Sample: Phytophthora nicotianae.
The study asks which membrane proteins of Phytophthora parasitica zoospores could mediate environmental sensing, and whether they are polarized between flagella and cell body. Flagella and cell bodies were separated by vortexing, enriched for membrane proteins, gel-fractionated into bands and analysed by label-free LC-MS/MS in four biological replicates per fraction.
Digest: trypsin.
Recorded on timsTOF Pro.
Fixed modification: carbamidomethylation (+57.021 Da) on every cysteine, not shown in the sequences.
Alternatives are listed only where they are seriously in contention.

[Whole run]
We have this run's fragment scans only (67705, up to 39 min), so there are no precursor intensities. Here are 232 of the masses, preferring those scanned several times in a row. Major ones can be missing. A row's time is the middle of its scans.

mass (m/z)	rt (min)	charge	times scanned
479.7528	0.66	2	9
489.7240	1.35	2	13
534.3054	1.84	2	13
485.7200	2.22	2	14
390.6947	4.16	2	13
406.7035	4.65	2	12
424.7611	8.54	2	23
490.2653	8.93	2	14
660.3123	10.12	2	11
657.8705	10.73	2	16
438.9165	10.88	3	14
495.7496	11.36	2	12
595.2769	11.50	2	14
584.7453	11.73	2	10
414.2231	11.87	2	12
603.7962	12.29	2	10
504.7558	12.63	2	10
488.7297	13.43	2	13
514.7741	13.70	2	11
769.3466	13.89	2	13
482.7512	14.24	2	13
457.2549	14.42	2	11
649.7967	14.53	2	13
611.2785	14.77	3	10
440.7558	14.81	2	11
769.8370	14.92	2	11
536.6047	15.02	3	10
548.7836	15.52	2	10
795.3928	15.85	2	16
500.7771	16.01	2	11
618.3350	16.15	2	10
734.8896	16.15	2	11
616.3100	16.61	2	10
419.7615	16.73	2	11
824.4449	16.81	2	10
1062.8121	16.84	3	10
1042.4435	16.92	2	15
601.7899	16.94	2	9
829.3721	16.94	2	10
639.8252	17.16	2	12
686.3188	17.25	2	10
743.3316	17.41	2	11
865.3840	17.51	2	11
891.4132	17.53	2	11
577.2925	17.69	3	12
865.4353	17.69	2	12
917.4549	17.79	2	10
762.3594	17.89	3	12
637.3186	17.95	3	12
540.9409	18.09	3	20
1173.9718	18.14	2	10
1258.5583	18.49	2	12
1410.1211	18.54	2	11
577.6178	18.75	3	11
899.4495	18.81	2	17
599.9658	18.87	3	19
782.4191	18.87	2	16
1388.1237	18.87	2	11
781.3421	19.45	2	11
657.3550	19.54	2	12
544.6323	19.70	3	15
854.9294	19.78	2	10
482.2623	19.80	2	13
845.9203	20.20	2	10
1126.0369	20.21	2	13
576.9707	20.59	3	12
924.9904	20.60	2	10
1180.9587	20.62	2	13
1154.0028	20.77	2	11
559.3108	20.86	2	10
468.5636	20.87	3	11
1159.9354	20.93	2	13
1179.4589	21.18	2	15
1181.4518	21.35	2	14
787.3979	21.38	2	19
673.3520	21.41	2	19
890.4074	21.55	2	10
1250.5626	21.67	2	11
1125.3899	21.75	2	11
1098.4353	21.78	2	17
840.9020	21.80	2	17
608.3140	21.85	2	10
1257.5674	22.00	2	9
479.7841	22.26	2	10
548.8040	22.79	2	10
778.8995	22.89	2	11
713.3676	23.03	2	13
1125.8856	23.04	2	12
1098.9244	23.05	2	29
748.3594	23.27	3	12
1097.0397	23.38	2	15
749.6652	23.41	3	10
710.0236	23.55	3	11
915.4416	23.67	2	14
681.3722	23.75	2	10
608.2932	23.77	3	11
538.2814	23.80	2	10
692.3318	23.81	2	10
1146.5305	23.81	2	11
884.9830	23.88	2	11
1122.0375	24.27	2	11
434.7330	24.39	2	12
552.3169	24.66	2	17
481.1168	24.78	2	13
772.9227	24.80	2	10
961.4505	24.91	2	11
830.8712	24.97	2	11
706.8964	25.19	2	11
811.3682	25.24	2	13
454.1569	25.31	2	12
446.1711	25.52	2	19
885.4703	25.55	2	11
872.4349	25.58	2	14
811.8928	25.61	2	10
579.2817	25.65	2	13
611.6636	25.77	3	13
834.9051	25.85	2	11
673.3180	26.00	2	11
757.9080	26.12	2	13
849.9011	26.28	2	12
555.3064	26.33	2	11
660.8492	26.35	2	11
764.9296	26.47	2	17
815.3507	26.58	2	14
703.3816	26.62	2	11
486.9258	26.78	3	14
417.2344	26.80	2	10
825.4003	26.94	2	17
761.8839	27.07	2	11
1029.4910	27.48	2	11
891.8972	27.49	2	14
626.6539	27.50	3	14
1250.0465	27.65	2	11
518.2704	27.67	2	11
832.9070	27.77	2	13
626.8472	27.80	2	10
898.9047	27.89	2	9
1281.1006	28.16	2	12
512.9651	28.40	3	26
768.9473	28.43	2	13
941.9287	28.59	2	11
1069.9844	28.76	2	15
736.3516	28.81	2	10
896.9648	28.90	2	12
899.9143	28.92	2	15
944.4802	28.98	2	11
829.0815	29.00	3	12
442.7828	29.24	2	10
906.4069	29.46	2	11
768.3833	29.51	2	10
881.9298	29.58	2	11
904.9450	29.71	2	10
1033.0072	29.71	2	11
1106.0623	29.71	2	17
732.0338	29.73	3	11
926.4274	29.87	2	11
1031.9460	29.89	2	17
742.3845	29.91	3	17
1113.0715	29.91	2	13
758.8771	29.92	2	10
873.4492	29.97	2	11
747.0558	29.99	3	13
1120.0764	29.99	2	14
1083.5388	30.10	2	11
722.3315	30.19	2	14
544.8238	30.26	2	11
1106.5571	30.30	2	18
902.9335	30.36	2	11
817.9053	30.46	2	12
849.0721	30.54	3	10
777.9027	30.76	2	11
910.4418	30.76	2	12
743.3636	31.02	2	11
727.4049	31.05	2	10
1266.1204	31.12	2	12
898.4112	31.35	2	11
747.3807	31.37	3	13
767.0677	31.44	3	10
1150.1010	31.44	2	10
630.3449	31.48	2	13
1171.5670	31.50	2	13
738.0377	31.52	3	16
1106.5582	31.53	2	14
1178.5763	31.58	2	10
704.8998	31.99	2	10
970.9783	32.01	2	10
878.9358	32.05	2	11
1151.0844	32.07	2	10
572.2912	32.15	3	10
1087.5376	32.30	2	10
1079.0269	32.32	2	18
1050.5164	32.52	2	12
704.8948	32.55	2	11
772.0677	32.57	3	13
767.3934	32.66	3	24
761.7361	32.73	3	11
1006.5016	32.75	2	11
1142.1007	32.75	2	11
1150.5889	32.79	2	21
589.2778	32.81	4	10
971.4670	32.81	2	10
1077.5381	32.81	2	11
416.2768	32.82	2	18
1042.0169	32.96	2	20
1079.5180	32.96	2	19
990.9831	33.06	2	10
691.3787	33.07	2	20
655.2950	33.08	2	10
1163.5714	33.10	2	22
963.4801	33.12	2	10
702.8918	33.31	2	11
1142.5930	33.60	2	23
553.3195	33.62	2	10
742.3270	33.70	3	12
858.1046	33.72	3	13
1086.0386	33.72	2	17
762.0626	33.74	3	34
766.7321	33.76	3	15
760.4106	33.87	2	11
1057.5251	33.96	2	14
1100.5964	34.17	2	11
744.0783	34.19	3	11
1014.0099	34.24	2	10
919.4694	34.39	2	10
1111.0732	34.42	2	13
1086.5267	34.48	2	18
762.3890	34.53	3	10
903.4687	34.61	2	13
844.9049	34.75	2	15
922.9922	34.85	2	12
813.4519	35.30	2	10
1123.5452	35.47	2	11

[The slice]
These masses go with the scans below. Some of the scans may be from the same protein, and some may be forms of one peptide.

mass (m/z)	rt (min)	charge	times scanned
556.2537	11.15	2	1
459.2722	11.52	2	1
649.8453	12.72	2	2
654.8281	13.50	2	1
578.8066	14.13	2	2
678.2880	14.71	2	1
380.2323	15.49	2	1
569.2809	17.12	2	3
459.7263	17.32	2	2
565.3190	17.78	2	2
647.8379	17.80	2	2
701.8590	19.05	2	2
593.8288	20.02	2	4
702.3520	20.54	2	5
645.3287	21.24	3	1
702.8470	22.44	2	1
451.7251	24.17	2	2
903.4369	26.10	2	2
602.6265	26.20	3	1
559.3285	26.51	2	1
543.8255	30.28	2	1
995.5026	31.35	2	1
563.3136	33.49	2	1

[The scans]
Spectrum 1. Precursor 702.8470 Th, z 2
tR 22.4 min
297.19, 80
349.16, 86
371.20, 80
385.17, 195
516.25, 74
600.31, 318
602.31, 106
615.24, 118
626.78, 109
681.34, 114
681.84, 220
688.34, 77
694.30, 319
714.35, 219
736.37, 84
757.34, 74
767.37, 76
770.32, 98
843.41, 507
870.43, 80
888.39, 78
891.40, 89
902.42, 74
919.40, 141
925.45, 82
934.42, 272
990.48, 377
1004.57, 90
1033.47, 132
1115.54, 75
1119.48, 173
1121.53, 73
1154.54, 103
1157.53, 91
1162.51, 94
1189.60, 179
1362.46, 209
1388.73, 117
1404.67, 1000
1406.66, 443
Identified fragments: 1404.67 precursor | 843.41 y7 | 990.48 y8 | 600.31 y5 | 714.35 y6 | 919.40 b8 | 349.16 y6-NH3++ | 371.20 y3-H2O | 1115.54 b10
Best hit: TLAEFQ[Deamidated]NNPVDR (0.98)

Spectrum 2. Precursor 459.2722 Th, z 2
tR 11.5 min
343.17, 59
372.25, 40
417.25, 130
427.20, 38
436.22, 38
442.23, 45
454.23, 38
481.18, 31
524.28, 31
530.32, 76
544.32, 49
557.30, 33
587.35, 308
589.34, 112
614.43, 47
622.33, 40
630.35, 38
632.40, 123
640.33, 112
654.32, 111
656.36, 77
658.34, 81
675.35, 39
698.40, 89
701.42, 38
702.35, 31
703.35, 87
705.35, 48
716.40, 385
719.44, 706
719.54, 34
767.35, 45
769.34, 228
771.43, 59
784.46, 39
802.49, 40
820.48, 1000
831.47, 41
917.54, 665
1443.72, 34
Identified fragments: 820.48 y8 | 719.44 y7 | 917.54 precursor | 632.40 y6 | 640.33 b7-H2O | 658.34 b7 | 771.43 b8 | 701.42 y7-H2O | 557.30 b6
Best hit: PTSGTLTIK (0.99)

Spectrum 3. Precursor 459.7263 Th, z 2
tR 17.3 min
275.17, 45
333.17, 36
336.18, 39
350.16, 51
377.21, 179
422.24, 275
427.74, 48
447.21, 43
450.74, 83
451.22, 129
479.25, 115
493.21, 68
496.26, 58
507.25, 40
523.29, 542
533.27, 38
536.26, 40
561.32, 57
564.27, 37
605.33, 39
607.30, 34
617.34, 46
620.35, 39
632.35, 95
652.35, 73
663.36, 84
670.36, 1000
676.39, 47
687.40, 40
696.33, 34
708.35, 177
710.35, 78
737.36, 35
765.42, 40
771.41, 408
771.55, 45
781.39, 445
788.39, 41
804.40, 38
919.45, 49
Identified fragments: 670.36 y6 | 523.29 y5 | 771.41 y7 | 422.24 y4 | 377.21 y7-H2O++ | 652.35 y6-H2O | 275.17 y3
Best hit: M[Oxidation]TFTFGAK (0.99)

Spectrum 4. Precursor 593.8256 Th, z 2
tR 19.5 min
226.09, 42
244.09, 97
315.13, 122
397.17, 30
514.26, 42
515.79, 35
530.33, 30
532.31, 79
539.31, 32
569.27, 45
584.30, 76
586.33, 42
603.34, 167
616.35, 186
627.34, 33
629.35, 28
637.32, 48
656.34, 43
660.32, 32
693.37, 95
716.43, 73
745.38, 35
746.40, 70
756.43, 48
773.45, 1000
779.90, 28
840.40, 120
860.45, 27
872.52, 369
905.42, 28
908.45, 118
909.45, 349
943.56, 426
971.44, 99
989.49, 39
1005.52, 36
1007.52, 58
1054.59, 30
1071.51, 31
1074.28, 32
Identified fragments: 773.45 y8 | 943.56 y10 | 872.52 y9 | 909.45 b10-H2O | 603.34 y6 | 315.13 b3 | 244.09 b2 | 532.31 y5 | 584.30 b6 | 716.43 y7 | 637.32 b7-H2O | 756.43 y8-NH3 | 586.33 y6-NH3 | 1054.59 y11-NH3 | 397.17 b4-NH3
Best hit: DQAVGLASNAIK (0.99)

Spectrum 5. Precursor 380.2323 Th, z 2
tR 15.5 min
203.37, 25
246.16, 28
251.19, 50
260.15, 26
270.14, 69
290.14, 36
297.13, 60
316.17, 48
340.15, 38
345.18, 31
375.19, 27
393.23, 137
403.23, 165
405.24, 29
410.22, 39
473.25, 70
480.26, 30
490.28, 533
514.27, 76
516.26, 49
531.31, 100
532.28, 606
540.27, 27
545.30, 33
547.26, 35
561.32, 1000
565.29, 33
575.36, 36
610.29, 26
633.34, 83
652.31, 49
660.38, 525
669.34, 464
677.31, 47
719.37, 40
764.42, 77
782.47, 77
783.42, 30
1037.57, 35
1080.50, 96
Identified fragments: 561.32 y5 | 490.28 y4 | 660.38 y6 | 393.23 y3 | 473.25 y4-NH3
Best hit: VVAPFAR (0.98)

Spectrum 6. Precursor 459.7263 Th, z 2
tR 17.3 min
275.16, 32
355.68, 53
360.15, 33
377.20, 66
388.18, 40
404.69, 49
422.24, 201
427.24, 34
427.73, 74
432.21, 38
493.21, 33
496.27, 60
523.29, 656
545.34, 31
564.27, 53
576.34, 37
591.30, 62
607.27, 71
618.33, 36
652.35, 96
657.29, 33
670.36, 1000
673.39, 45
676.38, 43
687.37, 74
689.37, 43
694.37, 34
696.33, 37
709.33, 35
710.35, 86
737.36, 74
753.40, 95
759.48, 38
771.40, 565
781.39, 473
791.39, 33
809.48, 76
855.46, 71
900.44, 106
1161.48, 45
The same precursor as scan 3 and at about the same time. Recurring here: that scan's y4, y5, y6 and y7.
Identified fragments: 670.36 y6 | 523.29 y5 | 771.40 y7 | 422.24 y4 | 652.35 y6-H2O | 753.40 y7-H2O | 427.73 precursor-CH4SO++ | 377.20 y7-H2O++
Best hit: M[Oxidation]TFTFGAK (0.99)

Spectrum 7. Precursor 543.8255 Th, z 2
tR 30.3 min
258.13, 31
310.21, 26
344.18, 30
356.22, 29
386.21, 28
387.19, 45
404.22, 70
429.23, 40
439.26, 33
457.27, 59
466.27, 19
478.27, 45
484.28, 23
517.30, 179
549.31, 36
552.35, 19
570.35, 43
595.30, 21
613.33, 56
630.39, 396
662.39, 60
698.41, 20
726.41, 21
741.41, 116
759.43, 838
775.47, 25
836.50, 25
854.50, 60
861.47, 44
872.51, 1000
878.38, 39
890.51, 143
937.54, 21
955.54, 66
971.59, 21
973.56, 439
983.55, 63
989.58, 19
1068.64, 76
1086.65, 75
Identified fragments: 872.51 y7 | 759.43 y6 | 973.56 y8 | 630.39 y5 | 517.30 y4 | 1086.65 precursor | 404.22 y3 | 955.54 y8-H2O | 854.50 y7-H2O | 457.27 b4 | 387.19 y3-NH3 | 570.35 b5 | 439.26 b4-H2O | 344.18 internal-TIE | 386.21 y3-H2O | 310.21 b3-H2O | 484.28 internal-ELLQ
Best hit: LTIELLQEK (0.99)
Looks chimeric with: VVDLLAPYAK [z=2] - 478.27 y4 | 549.31 y5 | 662.39 y6 | 775.47 y7 | 890.51 y8 | 989.58 y9

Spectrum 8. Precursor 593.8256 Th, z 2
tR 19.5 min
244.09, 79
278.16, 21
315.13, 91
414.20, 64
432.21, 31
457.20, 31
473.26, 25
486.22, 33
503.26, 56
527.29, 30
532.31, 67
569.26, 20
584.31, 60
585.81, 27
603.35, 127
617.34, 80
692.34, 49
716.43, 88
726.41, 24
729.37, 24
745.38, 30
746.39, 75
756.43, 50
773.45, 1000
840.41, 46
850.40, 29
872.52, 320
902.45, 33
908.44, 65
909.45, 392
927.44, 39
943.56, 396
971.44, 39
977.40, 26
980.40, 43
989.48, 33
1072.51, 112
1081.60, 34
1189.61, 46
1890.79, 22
The same precursor as scan 4 and at about the same time. Recurring here: scan 4's b3, b6, y5, y6, y7, y8, y9 and y10.
Identified fragments: 773.45 y8 | 943.56 y10 | 909.45 b10-H2O | 872.52 y9 | 603.35 y6 | 315.13 b3 | 716.43 y7 | 244.09 b2 | 532.31 y5 | 414.20 b4 | 584.31 b6 | 756.43 y8-NH3
Best hit: DQAVGLASNAIK (0.99)

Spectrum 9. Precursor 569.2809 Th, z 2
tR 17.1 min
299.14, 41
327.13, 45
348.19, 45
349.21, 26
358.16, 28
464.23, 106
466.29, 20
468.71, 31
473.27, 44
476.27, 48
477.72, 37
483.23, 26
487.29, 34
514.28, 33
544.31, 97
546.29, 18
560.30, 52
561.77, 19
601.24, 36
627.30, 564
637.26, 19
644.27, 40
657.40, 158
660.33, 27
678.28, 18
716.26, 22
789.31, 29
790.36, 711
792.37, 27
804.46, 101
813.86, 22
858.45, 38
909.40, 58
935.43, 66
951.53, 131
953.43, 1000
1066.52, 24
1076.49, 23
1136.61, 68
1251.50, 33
Identified fragments: 953.43 y7 | 790.36 y6 | 627.30 y5 | 935.43 y7-H2O | 348.19 b3 | 468.71 y7-NH3++ | 349.21 y3 | 1066.52 y8
Best hit: ALYYYDTTK (0.99)

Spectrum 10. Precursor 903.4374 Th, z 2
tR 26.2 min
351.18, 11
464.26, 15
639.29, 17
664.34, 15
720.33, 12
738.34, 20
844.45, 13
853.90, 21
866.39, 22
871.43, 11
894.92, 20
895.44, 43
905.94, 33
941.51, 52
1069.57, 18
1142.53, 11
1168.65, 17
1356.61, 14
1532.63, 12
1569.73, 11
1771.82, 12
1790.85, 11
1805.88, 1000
Identified fragments: 895.44 b8-NH3 | 853.90 y15++ | 894.92 precursor-NH3++ | 464.26 b4 | 664.34 b6 | 1356.61 b12 | 351.18 b3 | 1569.73 y14 | 1142.53 y10
Best hit: VHNIEATFGEEEFVGK (0.90)

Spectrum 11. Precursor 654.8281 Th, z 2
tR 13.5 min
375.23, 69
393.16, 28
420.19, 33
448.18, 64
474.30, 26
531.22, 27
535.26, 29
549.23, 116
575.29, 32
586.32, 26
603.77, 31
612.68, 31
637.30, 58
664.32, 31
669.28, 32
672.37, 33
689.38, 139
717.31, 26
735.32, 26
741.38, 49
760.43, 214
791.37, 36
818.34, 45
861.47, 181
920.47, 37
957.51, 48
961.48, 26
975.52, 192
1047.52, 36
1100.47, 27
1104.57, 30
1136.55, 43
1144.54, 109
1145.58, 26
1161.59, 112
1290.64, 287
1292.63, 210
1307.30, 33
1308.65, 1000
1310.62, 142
Identified fragments: 1308.65 precursor | 760.43 y7 | 975.52 y9 | 861.47 y8 | 689.38 y6 | 549.23 b5 | 1161.59 y11 | 1144.54 b11-H2O | 375.23 y3 | 448.18 b4 | 957.51 y9-H2O | 818.34 b8-NH3 | 672.37 y6-NH3 | 1104.57 y10 | 531.22 b5-H2O | 474.30 y4
Best hit: FGENTANTVVEK (0.99)

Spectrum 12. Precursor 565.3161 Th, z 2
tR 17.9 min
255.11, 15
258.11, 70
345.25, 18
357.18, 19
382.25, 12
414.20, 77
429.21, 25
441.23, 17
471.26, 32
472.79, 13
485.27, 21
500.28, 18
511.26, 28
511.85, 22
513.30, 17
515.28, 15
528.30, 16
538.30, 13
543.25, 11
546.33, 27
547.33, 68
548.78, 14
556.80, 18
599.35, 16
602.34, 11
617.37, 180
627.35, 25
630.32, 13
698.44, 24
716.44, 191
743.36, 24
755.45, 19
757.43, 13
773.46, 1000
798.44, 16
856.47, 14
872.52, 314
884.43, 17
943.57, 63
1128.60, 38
Identified fragments: 773.46 y8 | 872.52 y9 | 716.44 y7 | 617.37 y6 | 414.20 b5 | 258.11 b3 | 943.57 y10 | 546.33 y5 | 755.45 y8-H2O | 357.18 b4 | 556.80 precursor-NH3++ | 345.25 y3 | 599.35 y6-H2O
Best hit: DAAVGVASNVVK (0.99)

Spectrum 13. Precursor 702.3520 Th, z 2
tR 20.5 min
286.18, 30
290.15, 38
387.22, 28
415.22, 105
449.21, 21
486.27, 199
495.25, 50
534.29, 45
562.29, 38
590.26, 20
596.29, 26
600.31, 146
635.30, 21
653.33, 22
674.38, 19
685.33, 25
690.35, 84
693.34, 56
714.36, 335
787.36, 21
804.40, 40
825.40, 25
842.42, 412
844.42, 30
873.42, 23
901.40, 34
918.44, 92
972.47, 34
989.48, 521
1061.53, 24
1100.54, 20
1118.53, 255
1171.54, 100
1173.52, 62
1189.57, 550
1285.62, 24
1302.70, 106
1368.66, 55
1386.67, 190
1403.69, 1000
Compared with scan 1, the neutral mass is about 0.99 Da lighter. Shared peaks include scan 1's y5 and y6. Shifted by that mass: scan 1's y7 to 842.42, y8 to 989.48.
Identified fragments: 1403.69 precursor | 1189.57 y10 | 989.48 y8 | 842.42 y7 | 714.36 y6 | 1118.53 y9 | 486.27 y4 | 600.31 y5 | 415.22 b4 | 918.44 b8 | 690.35 b6 | 693.34 precursor-H2O++ | 495.25 y8++ | 534.29 a5 | 804.40 b7 | 290.15 y2 | 562.29 b5 | 972.47 y8-NH3 | 286.18 b3 | 1285.62 y11-NH3 | 787.36 b7-NH3
Best hit: TLAEFQNNPVDR (0.99)

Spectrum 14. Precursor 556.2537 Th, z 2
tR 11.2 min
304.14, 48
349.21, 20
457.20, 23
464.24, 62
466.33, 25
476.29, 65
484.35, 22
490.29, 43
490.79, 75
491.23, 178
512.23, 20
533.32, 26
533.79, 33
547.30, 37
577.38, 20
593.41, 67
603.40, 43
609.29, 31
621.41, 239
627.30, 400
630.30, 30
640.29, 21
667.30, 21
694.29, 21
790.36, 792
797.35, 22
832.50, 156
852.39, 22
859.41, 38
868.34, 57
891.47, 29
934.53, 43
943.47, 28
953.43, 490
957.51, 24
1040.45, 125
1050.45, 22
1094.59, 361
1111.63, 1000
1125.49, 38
Identified fragments: 790.36 y6 | 953.43 y7 | 627.30 y5 | 1040.45 y8 | 464.24 y4 | 609.29 y5-H2O | 349.21 y3
Best hit: ASYYYDTTK (0.99)

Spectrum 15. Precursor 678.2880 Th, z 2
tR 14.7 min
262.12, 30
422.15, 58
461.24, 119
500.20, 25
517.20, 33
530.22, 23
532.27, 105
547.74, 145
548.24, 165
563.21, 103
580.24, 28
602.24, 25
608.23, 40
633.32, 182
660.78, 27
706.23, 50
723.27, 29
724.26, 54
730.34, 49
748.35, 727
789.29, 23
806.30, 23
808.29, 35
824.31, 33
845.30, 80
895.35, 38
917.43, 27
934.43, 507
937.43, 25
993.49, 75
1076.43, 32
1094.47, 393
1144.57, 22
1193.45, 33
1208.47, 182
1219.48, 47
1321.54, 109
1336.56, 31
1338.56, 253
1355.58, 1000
Identified fragments: 1355.58 precursor | 748.35 y7 | 934.43 y8 | 1094.47 y9 | 633.32 y6 | 548.24 y9++ isotope | 547.74 y9++ | 461.24 y4 | 532.27 y5 | 422.15 b3 | 706.23 b5-NH3 | 730.34 y7-H2O | 608.23 b4 | 895.35 b7 | 824.31 b6 | 262.12 b2 | 723.27 b5 | 580.24 a4 | 806.30 b6-H2O
Best hit: FNCWDTAGQEK (0.99)

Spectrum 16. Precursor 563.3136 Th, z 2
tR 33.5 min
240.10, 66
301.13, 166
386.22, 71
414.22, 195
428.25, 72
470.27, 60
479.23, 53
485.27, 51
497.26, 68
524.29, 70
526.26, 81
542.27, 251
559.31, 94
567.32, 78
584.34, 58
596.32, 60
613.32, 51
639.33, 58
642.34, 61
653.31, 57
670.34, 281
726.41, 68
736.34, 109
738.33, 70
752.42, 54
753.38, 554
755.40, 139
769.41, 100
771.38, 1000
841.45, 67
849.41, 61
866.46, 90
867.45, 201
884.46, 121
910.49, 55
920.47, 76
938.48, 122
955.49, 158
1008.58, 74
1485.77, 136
Identified fragments: no ion series assigned
Best hit: none found

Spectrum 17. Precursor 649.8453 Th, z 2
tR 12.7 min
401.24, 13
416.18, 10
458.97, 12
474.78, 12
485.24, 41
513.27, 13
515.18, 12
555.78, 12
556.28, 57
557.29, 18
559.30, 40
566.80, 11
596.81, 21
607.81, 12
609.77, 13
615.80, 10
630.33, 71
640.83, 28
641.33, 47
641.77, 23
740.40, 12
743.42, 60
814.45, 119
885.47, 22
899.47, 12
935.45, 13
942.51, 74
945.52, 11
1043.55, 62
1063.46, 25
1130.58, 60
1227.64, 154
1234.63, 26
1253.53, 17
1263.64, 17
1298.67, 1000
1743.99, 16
Identified fragments: 1298.67 precursor | 1227.64 y13 | 814.45 y8 | 942.51 y10 | 630.33 y6 | 1043.55 y11 | 1130.58 y12 | 743.42 y7 | 556.28 b7 | 641.33 precursor-NH3++ | 485.24 b6 | 640.83 precursor-H2O++ | 885.47 y9 | 557.29 y12-NH3++ | 513.27 y11-H2O++ | 740.40 b9
Best hit: APSTGAALASAPER (0.99)

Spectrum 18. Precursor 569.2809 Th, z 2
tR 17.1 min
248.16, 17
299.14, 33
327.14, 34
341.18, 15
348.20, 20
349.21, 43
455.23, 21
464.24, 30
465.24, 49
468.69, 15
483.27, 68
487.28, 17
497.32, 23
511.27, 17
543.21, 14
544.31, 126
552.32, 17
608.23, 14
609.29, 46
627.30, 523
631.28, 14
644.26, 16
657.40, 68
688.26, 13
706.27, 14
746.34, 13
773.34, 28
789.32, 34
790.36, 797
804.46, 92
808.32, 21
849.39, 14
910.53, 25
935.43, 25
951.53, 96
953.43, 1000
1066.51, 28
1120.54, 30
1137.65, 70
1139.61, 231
Same precursor as scan 9 and at about the same time. Recurring here: scan 9's b3, y3, y5, y6, y7 and y8.
Identified fragments: 953.43 y7 | 790.36 y6 | 627.30 y5 | 609.29 y5-H2O | 349.21 y3 | 464.24 y4 | 773.34 y6-NH3 | 1066.51 y8 | 935.43 y7-H2O | 348.20 b3 | 248.16 y2
Best hit: ALYYYDTTK (0.99)

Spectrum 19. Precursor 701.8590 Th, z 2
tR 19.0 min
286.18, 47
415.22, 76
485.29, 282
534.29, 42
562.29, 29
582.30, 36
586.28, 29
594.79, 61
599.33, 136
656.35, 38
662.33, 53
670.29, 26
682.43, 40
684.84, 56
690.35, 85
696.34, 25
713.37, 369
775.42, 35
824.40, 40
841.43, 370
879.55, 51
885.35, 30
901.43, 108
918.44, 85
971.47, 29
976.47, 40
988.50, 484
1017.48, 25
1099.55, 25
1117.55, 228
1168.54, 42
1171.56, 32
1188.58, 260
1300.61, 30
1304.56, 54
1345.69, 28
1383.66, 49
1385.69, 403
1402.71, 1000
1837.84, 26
Identified fragments: 1402.71 precursor | 988.50 y8 | 841.43 y7 | 713.37 y6 | 485.29 y4 | 1188.58 y10 | 1117.55 y9 | 599.33 y5 | 690.35 b6 | 918.44 b8 | 415.22 b4 | 594.79 y10++ | 286.18 b3 | 534.29 a5 | 824.40 y7-NH3 | 582.30 y5-NH3 | 1171.56 y10-NH3 | 562.29 b5 | 971.47 y8-NH3 | 586.28 y10-NH3++ | 1099.55 y9-H2O | 696.34 y6-NH3
Best hit: TLAEFQNNPVNR (0.99)

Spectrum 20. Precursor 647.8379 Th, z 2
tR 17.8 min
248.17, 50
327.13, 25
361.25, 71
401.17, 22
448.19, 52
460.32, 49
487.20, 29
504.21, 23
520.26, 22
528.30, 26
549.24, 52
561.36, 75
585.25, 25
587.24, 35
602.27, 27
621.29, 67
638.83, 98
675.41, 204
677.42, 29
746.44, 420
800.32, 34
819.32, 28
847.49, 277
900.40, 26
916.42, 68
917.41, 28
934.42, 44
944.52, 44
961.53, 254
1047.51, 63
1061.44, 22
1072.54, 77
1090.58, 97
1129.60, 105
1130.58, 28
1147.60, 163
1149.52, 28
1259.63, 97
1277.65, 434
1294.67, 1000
Identified fragments: 1294.67 precursor | 746.44 y7 | 847.49 y8 | 961.53 y9 | 675.41 y6 | 1147.60 y11 | 1129.60 y11-H2O | 638.83 precursor-H2O++ | 1090.58 y10 | 561.36 y5 | 361.25 y3 | 916.42 b9-H2O | 1047.51 b10 | 448.19 b4 | 549.24 b5 | 460.32 y4 | 944.52 y9-NH3 | 934.42 b9 | 1130.58 y11-NH3 | 917.41 b9-NH3 | 602.27 b6-H2O
Best hit: FGENTANTVLTK (0.99)

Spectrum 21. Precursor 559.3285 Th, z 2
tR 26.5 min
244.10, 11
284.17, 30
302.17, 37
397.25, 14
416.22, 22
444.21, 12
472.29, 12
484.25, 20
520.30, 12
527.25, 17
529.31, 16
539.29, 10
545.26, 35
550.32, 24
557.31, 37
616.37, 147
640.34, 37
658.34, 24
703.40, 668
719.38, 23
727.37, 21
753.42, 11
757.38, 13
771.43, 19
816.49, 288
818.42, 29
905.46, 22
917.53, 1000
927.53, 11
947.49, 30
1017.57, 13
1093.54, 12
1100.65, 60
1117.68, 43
Identified fragments: 917.53 y9 | 703.40 y7 | 816.49 y8 | 616.37 y6 | 302.17 b3 | 284.17 b3-H2O | 550.32 precursor-H2O++ | 727.37 b8-H2O | 397.25 b4-H2O
Best hit: TVTISGDALLK (0.90)

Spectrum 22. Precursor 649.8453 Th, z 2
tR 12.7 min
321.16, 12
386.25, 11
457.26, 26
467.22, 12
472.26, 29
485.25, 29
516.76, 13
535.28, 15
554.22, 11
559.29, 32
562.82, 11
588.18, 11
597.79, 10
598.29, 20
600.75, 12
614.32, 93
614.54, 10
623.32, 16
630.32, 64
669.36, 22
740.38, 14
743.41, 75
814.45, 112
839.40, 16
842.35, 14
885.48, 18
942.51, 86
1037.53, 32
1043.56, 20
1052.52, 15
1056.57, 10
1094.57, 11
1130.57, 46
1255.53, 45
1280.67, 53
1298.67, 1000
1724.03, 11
Same precursor as scan 17 and at about the same time. The peaks in common include scan 17's y6, y7, y8, y9, y10, y11 and y12.
Identified fragments: 1298.67 precursor | 814.45 y8 | 614.32 y13++ | 942.51 y10 | 743.41 y7 | 630.32 y6 | 1130.57 y12 | 559.29 y5 | 472.26 y4 | 669.36 b8 | 1043.56 y11 | 885.48 y9 | 740.38 b9 | 467.22 b6-H2O
Best hit: APSTGAALASAPER (0.99)

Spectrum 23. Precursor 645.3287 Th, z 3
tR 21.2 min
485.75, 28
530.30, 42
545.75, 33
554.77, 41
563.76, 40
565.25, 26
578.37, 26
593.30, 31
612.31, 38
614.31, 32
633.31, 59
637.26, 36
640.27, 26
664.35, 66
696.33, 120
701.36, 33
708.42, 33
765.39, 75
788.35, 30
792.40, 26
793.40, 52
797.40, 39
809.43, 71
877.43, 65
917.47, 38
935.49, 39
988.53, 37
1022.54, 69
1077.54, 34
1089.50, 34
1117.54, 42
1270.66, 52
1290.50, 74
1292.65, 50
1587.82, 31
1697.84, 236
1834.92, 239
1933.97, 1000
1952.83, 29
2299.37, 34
Identified fragments: 1933.97 precursor | 1834.92 y16 | 1697.84 y15 | 765.39 b7 | 664.35 b6 | 612.31 y16+++ | 593.30 b5 | 792.40 y14++ | 578.37 y5
Best hit: VHNIEATFGEEEFVGKK (0.90)

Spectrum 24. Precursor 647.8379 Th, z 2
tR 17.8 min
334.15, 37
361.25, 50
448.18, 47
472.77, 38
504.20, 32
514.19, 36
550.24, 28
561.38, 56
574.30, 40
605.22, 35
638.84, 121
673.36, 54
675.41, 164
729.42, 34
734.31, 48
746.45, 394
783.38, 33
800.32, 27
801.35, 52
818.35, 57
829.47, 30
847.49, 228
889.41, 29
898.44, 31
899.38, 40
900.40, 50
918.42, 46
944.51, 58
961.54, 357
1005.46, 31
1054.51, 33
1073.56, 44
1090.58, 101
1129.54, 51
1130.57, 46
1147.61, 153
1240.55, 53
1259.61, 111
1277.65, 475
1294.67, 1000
The same precursor as scan 20 and at about the same time. The peaks in common include scan 20's b4, y3, y6, y7, y8, y9, y10 and y11.
Identified fragments: 1294.67 precursor | 746.45 y7 | 961.54 y9 | 847.49 y8 | 675.41 y6 | 1147.61 y11 | 638.84 precursor-H2O++ | 1090.58 y10 | 944.51 y9-NH3 | 361.25 y3 | 734.31 b7 | 448.18 b4 | 1130.57 b11-H2O | 1073.56 y10-NH3 | 574.30 y11++ | 334.15 b3 | 729.42 y7-NH3 | 829.47 y8-H2O
Best hit: FGENTANTVLTK (0.99)

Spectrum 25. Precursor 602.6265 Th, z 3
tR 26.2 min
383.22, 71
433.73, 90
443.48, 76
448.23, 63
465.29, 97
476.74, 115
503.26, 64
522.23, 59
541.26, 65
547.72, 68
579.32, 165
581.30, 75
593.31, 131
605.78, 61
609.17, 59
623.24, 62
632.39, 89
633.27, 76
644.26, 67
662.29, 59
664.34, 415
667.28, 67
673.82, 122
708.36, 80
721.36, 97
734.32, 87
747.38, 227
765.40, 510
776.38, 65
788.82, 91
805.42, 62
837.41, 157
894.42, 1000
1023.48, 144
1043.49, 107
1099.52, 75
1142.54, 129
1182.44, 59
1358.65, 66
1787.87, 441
Against scan 23, the neutral mass is about 128.11 Da lighter. Recurring here: scan 23's b5, b6 and b7.
Identified fragments: 894.42 y8 | 765.40 b7 | 664.34 b6 | 747.38 b7-H2O | 579.32 y5 | 837.41 y7 | 1023.48 y9-H2O | 593.31 b5 | 1142.54 y10 | 708.36 y6 | 776.38 y14-H2O++ | 541.26 b10-NH3++ | 448.23 b8-NH3++ | 605.78 b11-NH3++
Best hit: VHNIEATFGEEEFVGK (0.90)

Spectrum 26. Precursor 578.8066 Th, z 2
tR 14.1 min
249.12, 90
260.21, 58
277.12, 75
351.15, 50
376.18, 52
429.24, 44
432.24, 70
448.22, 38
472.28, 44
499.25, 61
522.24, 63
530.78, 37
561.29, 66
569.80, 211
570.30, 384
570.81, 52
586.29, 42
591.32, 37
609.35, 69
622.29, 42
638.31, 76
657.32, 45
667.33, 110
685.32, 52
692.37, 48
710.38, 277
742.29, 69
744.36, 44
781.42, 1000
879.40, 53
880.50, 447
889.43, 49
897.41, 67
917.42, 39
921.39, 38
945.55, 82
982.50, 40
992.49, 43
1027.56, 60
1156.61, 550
Identified fragments: 781.42 y7 | 880.50 y8 | 570.30 precursor-NH3++ | 710.38 y6 | 569.80 precursor-H2O++ | 667.33 b6-H2O | 249.12 a2 | 277.12 b2 | 432.24 y8-NH3++ | 609.35 y5 | 897.41 b8 | 1027.56 y9 | 879.40 b8-H2O | 376.18 b3 | 685.32 b6 | 692.37 y6-H2O | 472.28 y4 | 992.49 b9-H2O | 591.32 y5-H2O
Best hit: EFVATHPDLK (0.99)

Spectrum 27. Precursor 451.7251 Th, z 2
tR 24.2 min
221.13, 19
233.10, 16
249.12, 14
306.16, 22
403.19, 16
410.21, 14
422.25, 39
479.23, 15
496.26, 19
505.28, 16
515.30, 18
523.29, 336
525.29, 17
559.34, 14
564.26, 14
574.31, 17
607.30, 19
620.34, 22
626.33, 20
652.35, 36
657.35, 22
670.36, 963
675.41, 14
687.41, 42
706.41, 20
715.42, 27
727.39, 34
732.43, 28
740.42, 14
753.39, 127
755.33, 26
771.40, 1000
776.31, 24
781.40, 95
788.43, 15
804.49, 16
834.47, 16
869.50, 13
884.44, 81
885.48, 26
Compared with scan 3, the neutral mass is about 16.00 Da lighter. Shared peaks include scan 3's y4, y5, y6 and y7.
Identified fragments: 771.40 y7 | 670.36 y6 | 523.29 y5 | 753.39 y7-H2O | 422.25 y4 | 652.35 y6-H2O | 221.13 internal-TF-CO | 505.28 y5-H2O | 233.10 b2 | 249.12 internal-TF
Best hit: MTFTFGAK (0.99)

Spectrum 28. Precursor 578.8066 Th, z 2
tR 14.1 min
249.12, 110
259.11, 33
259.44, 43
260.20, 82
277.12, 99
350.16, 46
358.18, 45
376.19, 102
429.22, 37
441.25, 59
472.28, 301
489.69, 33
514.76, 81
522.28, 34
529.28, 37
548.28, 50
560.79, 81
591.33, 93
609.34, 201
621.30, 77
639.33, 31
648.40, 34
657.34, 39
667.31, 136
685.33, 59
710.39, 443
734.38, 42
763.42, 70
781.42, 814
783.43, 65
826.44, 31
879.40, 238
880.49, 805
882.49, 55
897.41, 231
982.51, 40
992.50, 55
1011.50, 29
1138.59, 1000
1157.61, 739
The same precursor as scan 26 and at about the same time. Shared peaks include that scan's b3, b6, b8, y4, y5, y6, y7 and y8.
Identified fragments: 781.42 y7 | 880.49 y8 | 710.39 y6 | 472.28 y4 | 879.40 b8-H2O | 897.41 b8 | 609.34 y5 | 667.31 b6-H2O | 249.12 a2 | 376.19 b3 | 277.12 b2 | 591.33 y5-H2O | 260.20 y2 | 763.42 y7-H2O | 685.33 b6 | 992.50 b9-H2O | 548.28 b5 | 358.18 b3-H2O | 657.34 a6 | 429.22 b4-H2O | 259.11 b2-H2O
Best hit: EFVATHPDLK (0.99)

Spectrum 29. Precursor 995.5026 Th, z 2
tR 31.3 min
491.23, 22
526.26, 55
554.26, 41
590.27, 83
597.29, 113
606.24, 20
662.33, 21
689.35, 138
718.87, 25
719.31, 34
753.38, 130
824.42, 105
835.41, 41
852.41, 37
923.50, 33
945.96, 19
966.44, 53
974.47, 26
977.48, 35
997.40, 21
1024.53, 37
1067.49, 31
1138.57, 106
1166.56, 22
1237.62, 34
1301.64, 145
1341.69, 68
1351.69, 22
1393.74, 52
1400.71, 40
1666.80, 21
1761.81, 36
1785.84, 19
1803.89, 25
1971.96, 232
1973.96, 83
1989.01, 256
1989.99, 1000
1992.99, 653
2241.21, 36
Identified fragments: 1989.99 precursor | 1301.64 y12 | 689.35 b8 | 753.38 y7 | 597.29 y5 | 1138.57 y11 | 824.42 y8 | 590.27 b7 | 526.26 y4 | 966.44 b10 | 1400.71 y13 | 1024.53 y10 | 852.41 b9 | 1237.62 b13 | 923.50 y9 | 1067.49 b11 | 1803.89 y18 | 1166.56 b12 | 945.96 y19++ | 1785.84 y18-H2O
Best hit: VSSASSAVYNTVAGVADYTK (0.99)

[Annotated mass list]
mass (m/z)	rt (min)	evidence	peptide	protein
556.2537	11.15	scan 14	ASYYYDTTK	a variant or close relative of Uncharacterized protein (W2HS09)
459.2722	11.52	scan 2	PTSGTLTIK	Uncharacterized protein (W2HS09)
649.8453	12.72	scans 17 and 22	APSTGAALASAPER	Peroxisome biogenesis protein 22 (W2H7K8)
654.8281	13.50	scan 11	FGENTANTVVEK	a variant or close relative of Uncharacterized protein (W2HS09)
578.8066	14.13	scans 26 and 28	EFVATHPDLK	Peroxisome biogenesis protein 22 (W2H7K8)
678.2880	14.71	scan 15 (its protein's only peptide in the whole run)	FNCWDTAGQEK	GTP-binding nuclear protein (W2H9K3) (rests on one peptide)
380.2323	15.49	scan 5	VVAPFAR	Uncharacterized protein (W2HS09)
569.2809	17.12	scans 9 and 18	ALYYYDTTK	Uncharacterized protein (W2HS09)
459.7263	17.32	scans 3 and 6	M[Oxidation]TFTFGAK	Uncharacterized protein (W2HS09)
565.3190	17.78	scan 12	DAAVGVASNVVK	a variant or close relative of Uncharacterized protein (W2HS09)
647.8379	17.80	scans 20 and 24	FGENTANTVLTK	Uncharacterized protein (W2HS09)
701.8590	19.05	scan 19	TLAEFQNNPVNR	a variant or close relative of Uncharacterized protein (W2HS09)
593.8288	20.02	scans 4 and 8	DQAVGLASNAIK	Uncharacterized protein (W2HS09)
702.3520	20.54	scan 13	TLAEFQNNPVDR	Uncharacterized protein (W2HS09)
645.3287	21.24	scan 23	VHNIEATFGEEEFVGKK	Uncharacterized protein (W2HS09)
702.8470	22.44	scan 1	TLAEFQ[Deamidated]NNPVDR	Uncharacterized protein (W2HS09)
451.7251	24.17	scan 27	MTFTFGAK	Uncharacterized protein (W2HS09)
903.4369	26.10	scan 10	VHNIEATFGEEEFVGK	Uncharacterized protein (W2HS09)
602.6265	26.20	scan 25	VHNIEATFGEEEFVGK	Uncharacterized protein (W2HS09)
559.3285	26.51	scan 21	TVTISGDALLK	Peroxisome biogenesis protein 22 (W2H7K8)
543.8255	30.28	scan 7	LTIELLQEK	Uncharacterized protein (W2HS09)
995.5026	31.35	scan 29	VSSASSAVYNTVAGVADYTK	Uncharacterized protein (W2HS09)
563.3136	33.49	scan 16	unknown	-

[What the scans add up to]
- Scans 1, 2, 3, 4, 5, 6, 7, 8, 9, 10, 11, 12, 13, 14, 18, 19, 20, 23, 24, 25, 27 and 29: 15 peptides of Uncharacterized protein (L915_00122, W2HS09) or of its close relatives.
- Scans 17, 21, 22, 26 and 28: 3 peptides of Peroxisome biogenesis protein 22 (L914_05633, W2H7K8). These scans cover residues 58-71, 98-108 and 155-164 of its 255 residues.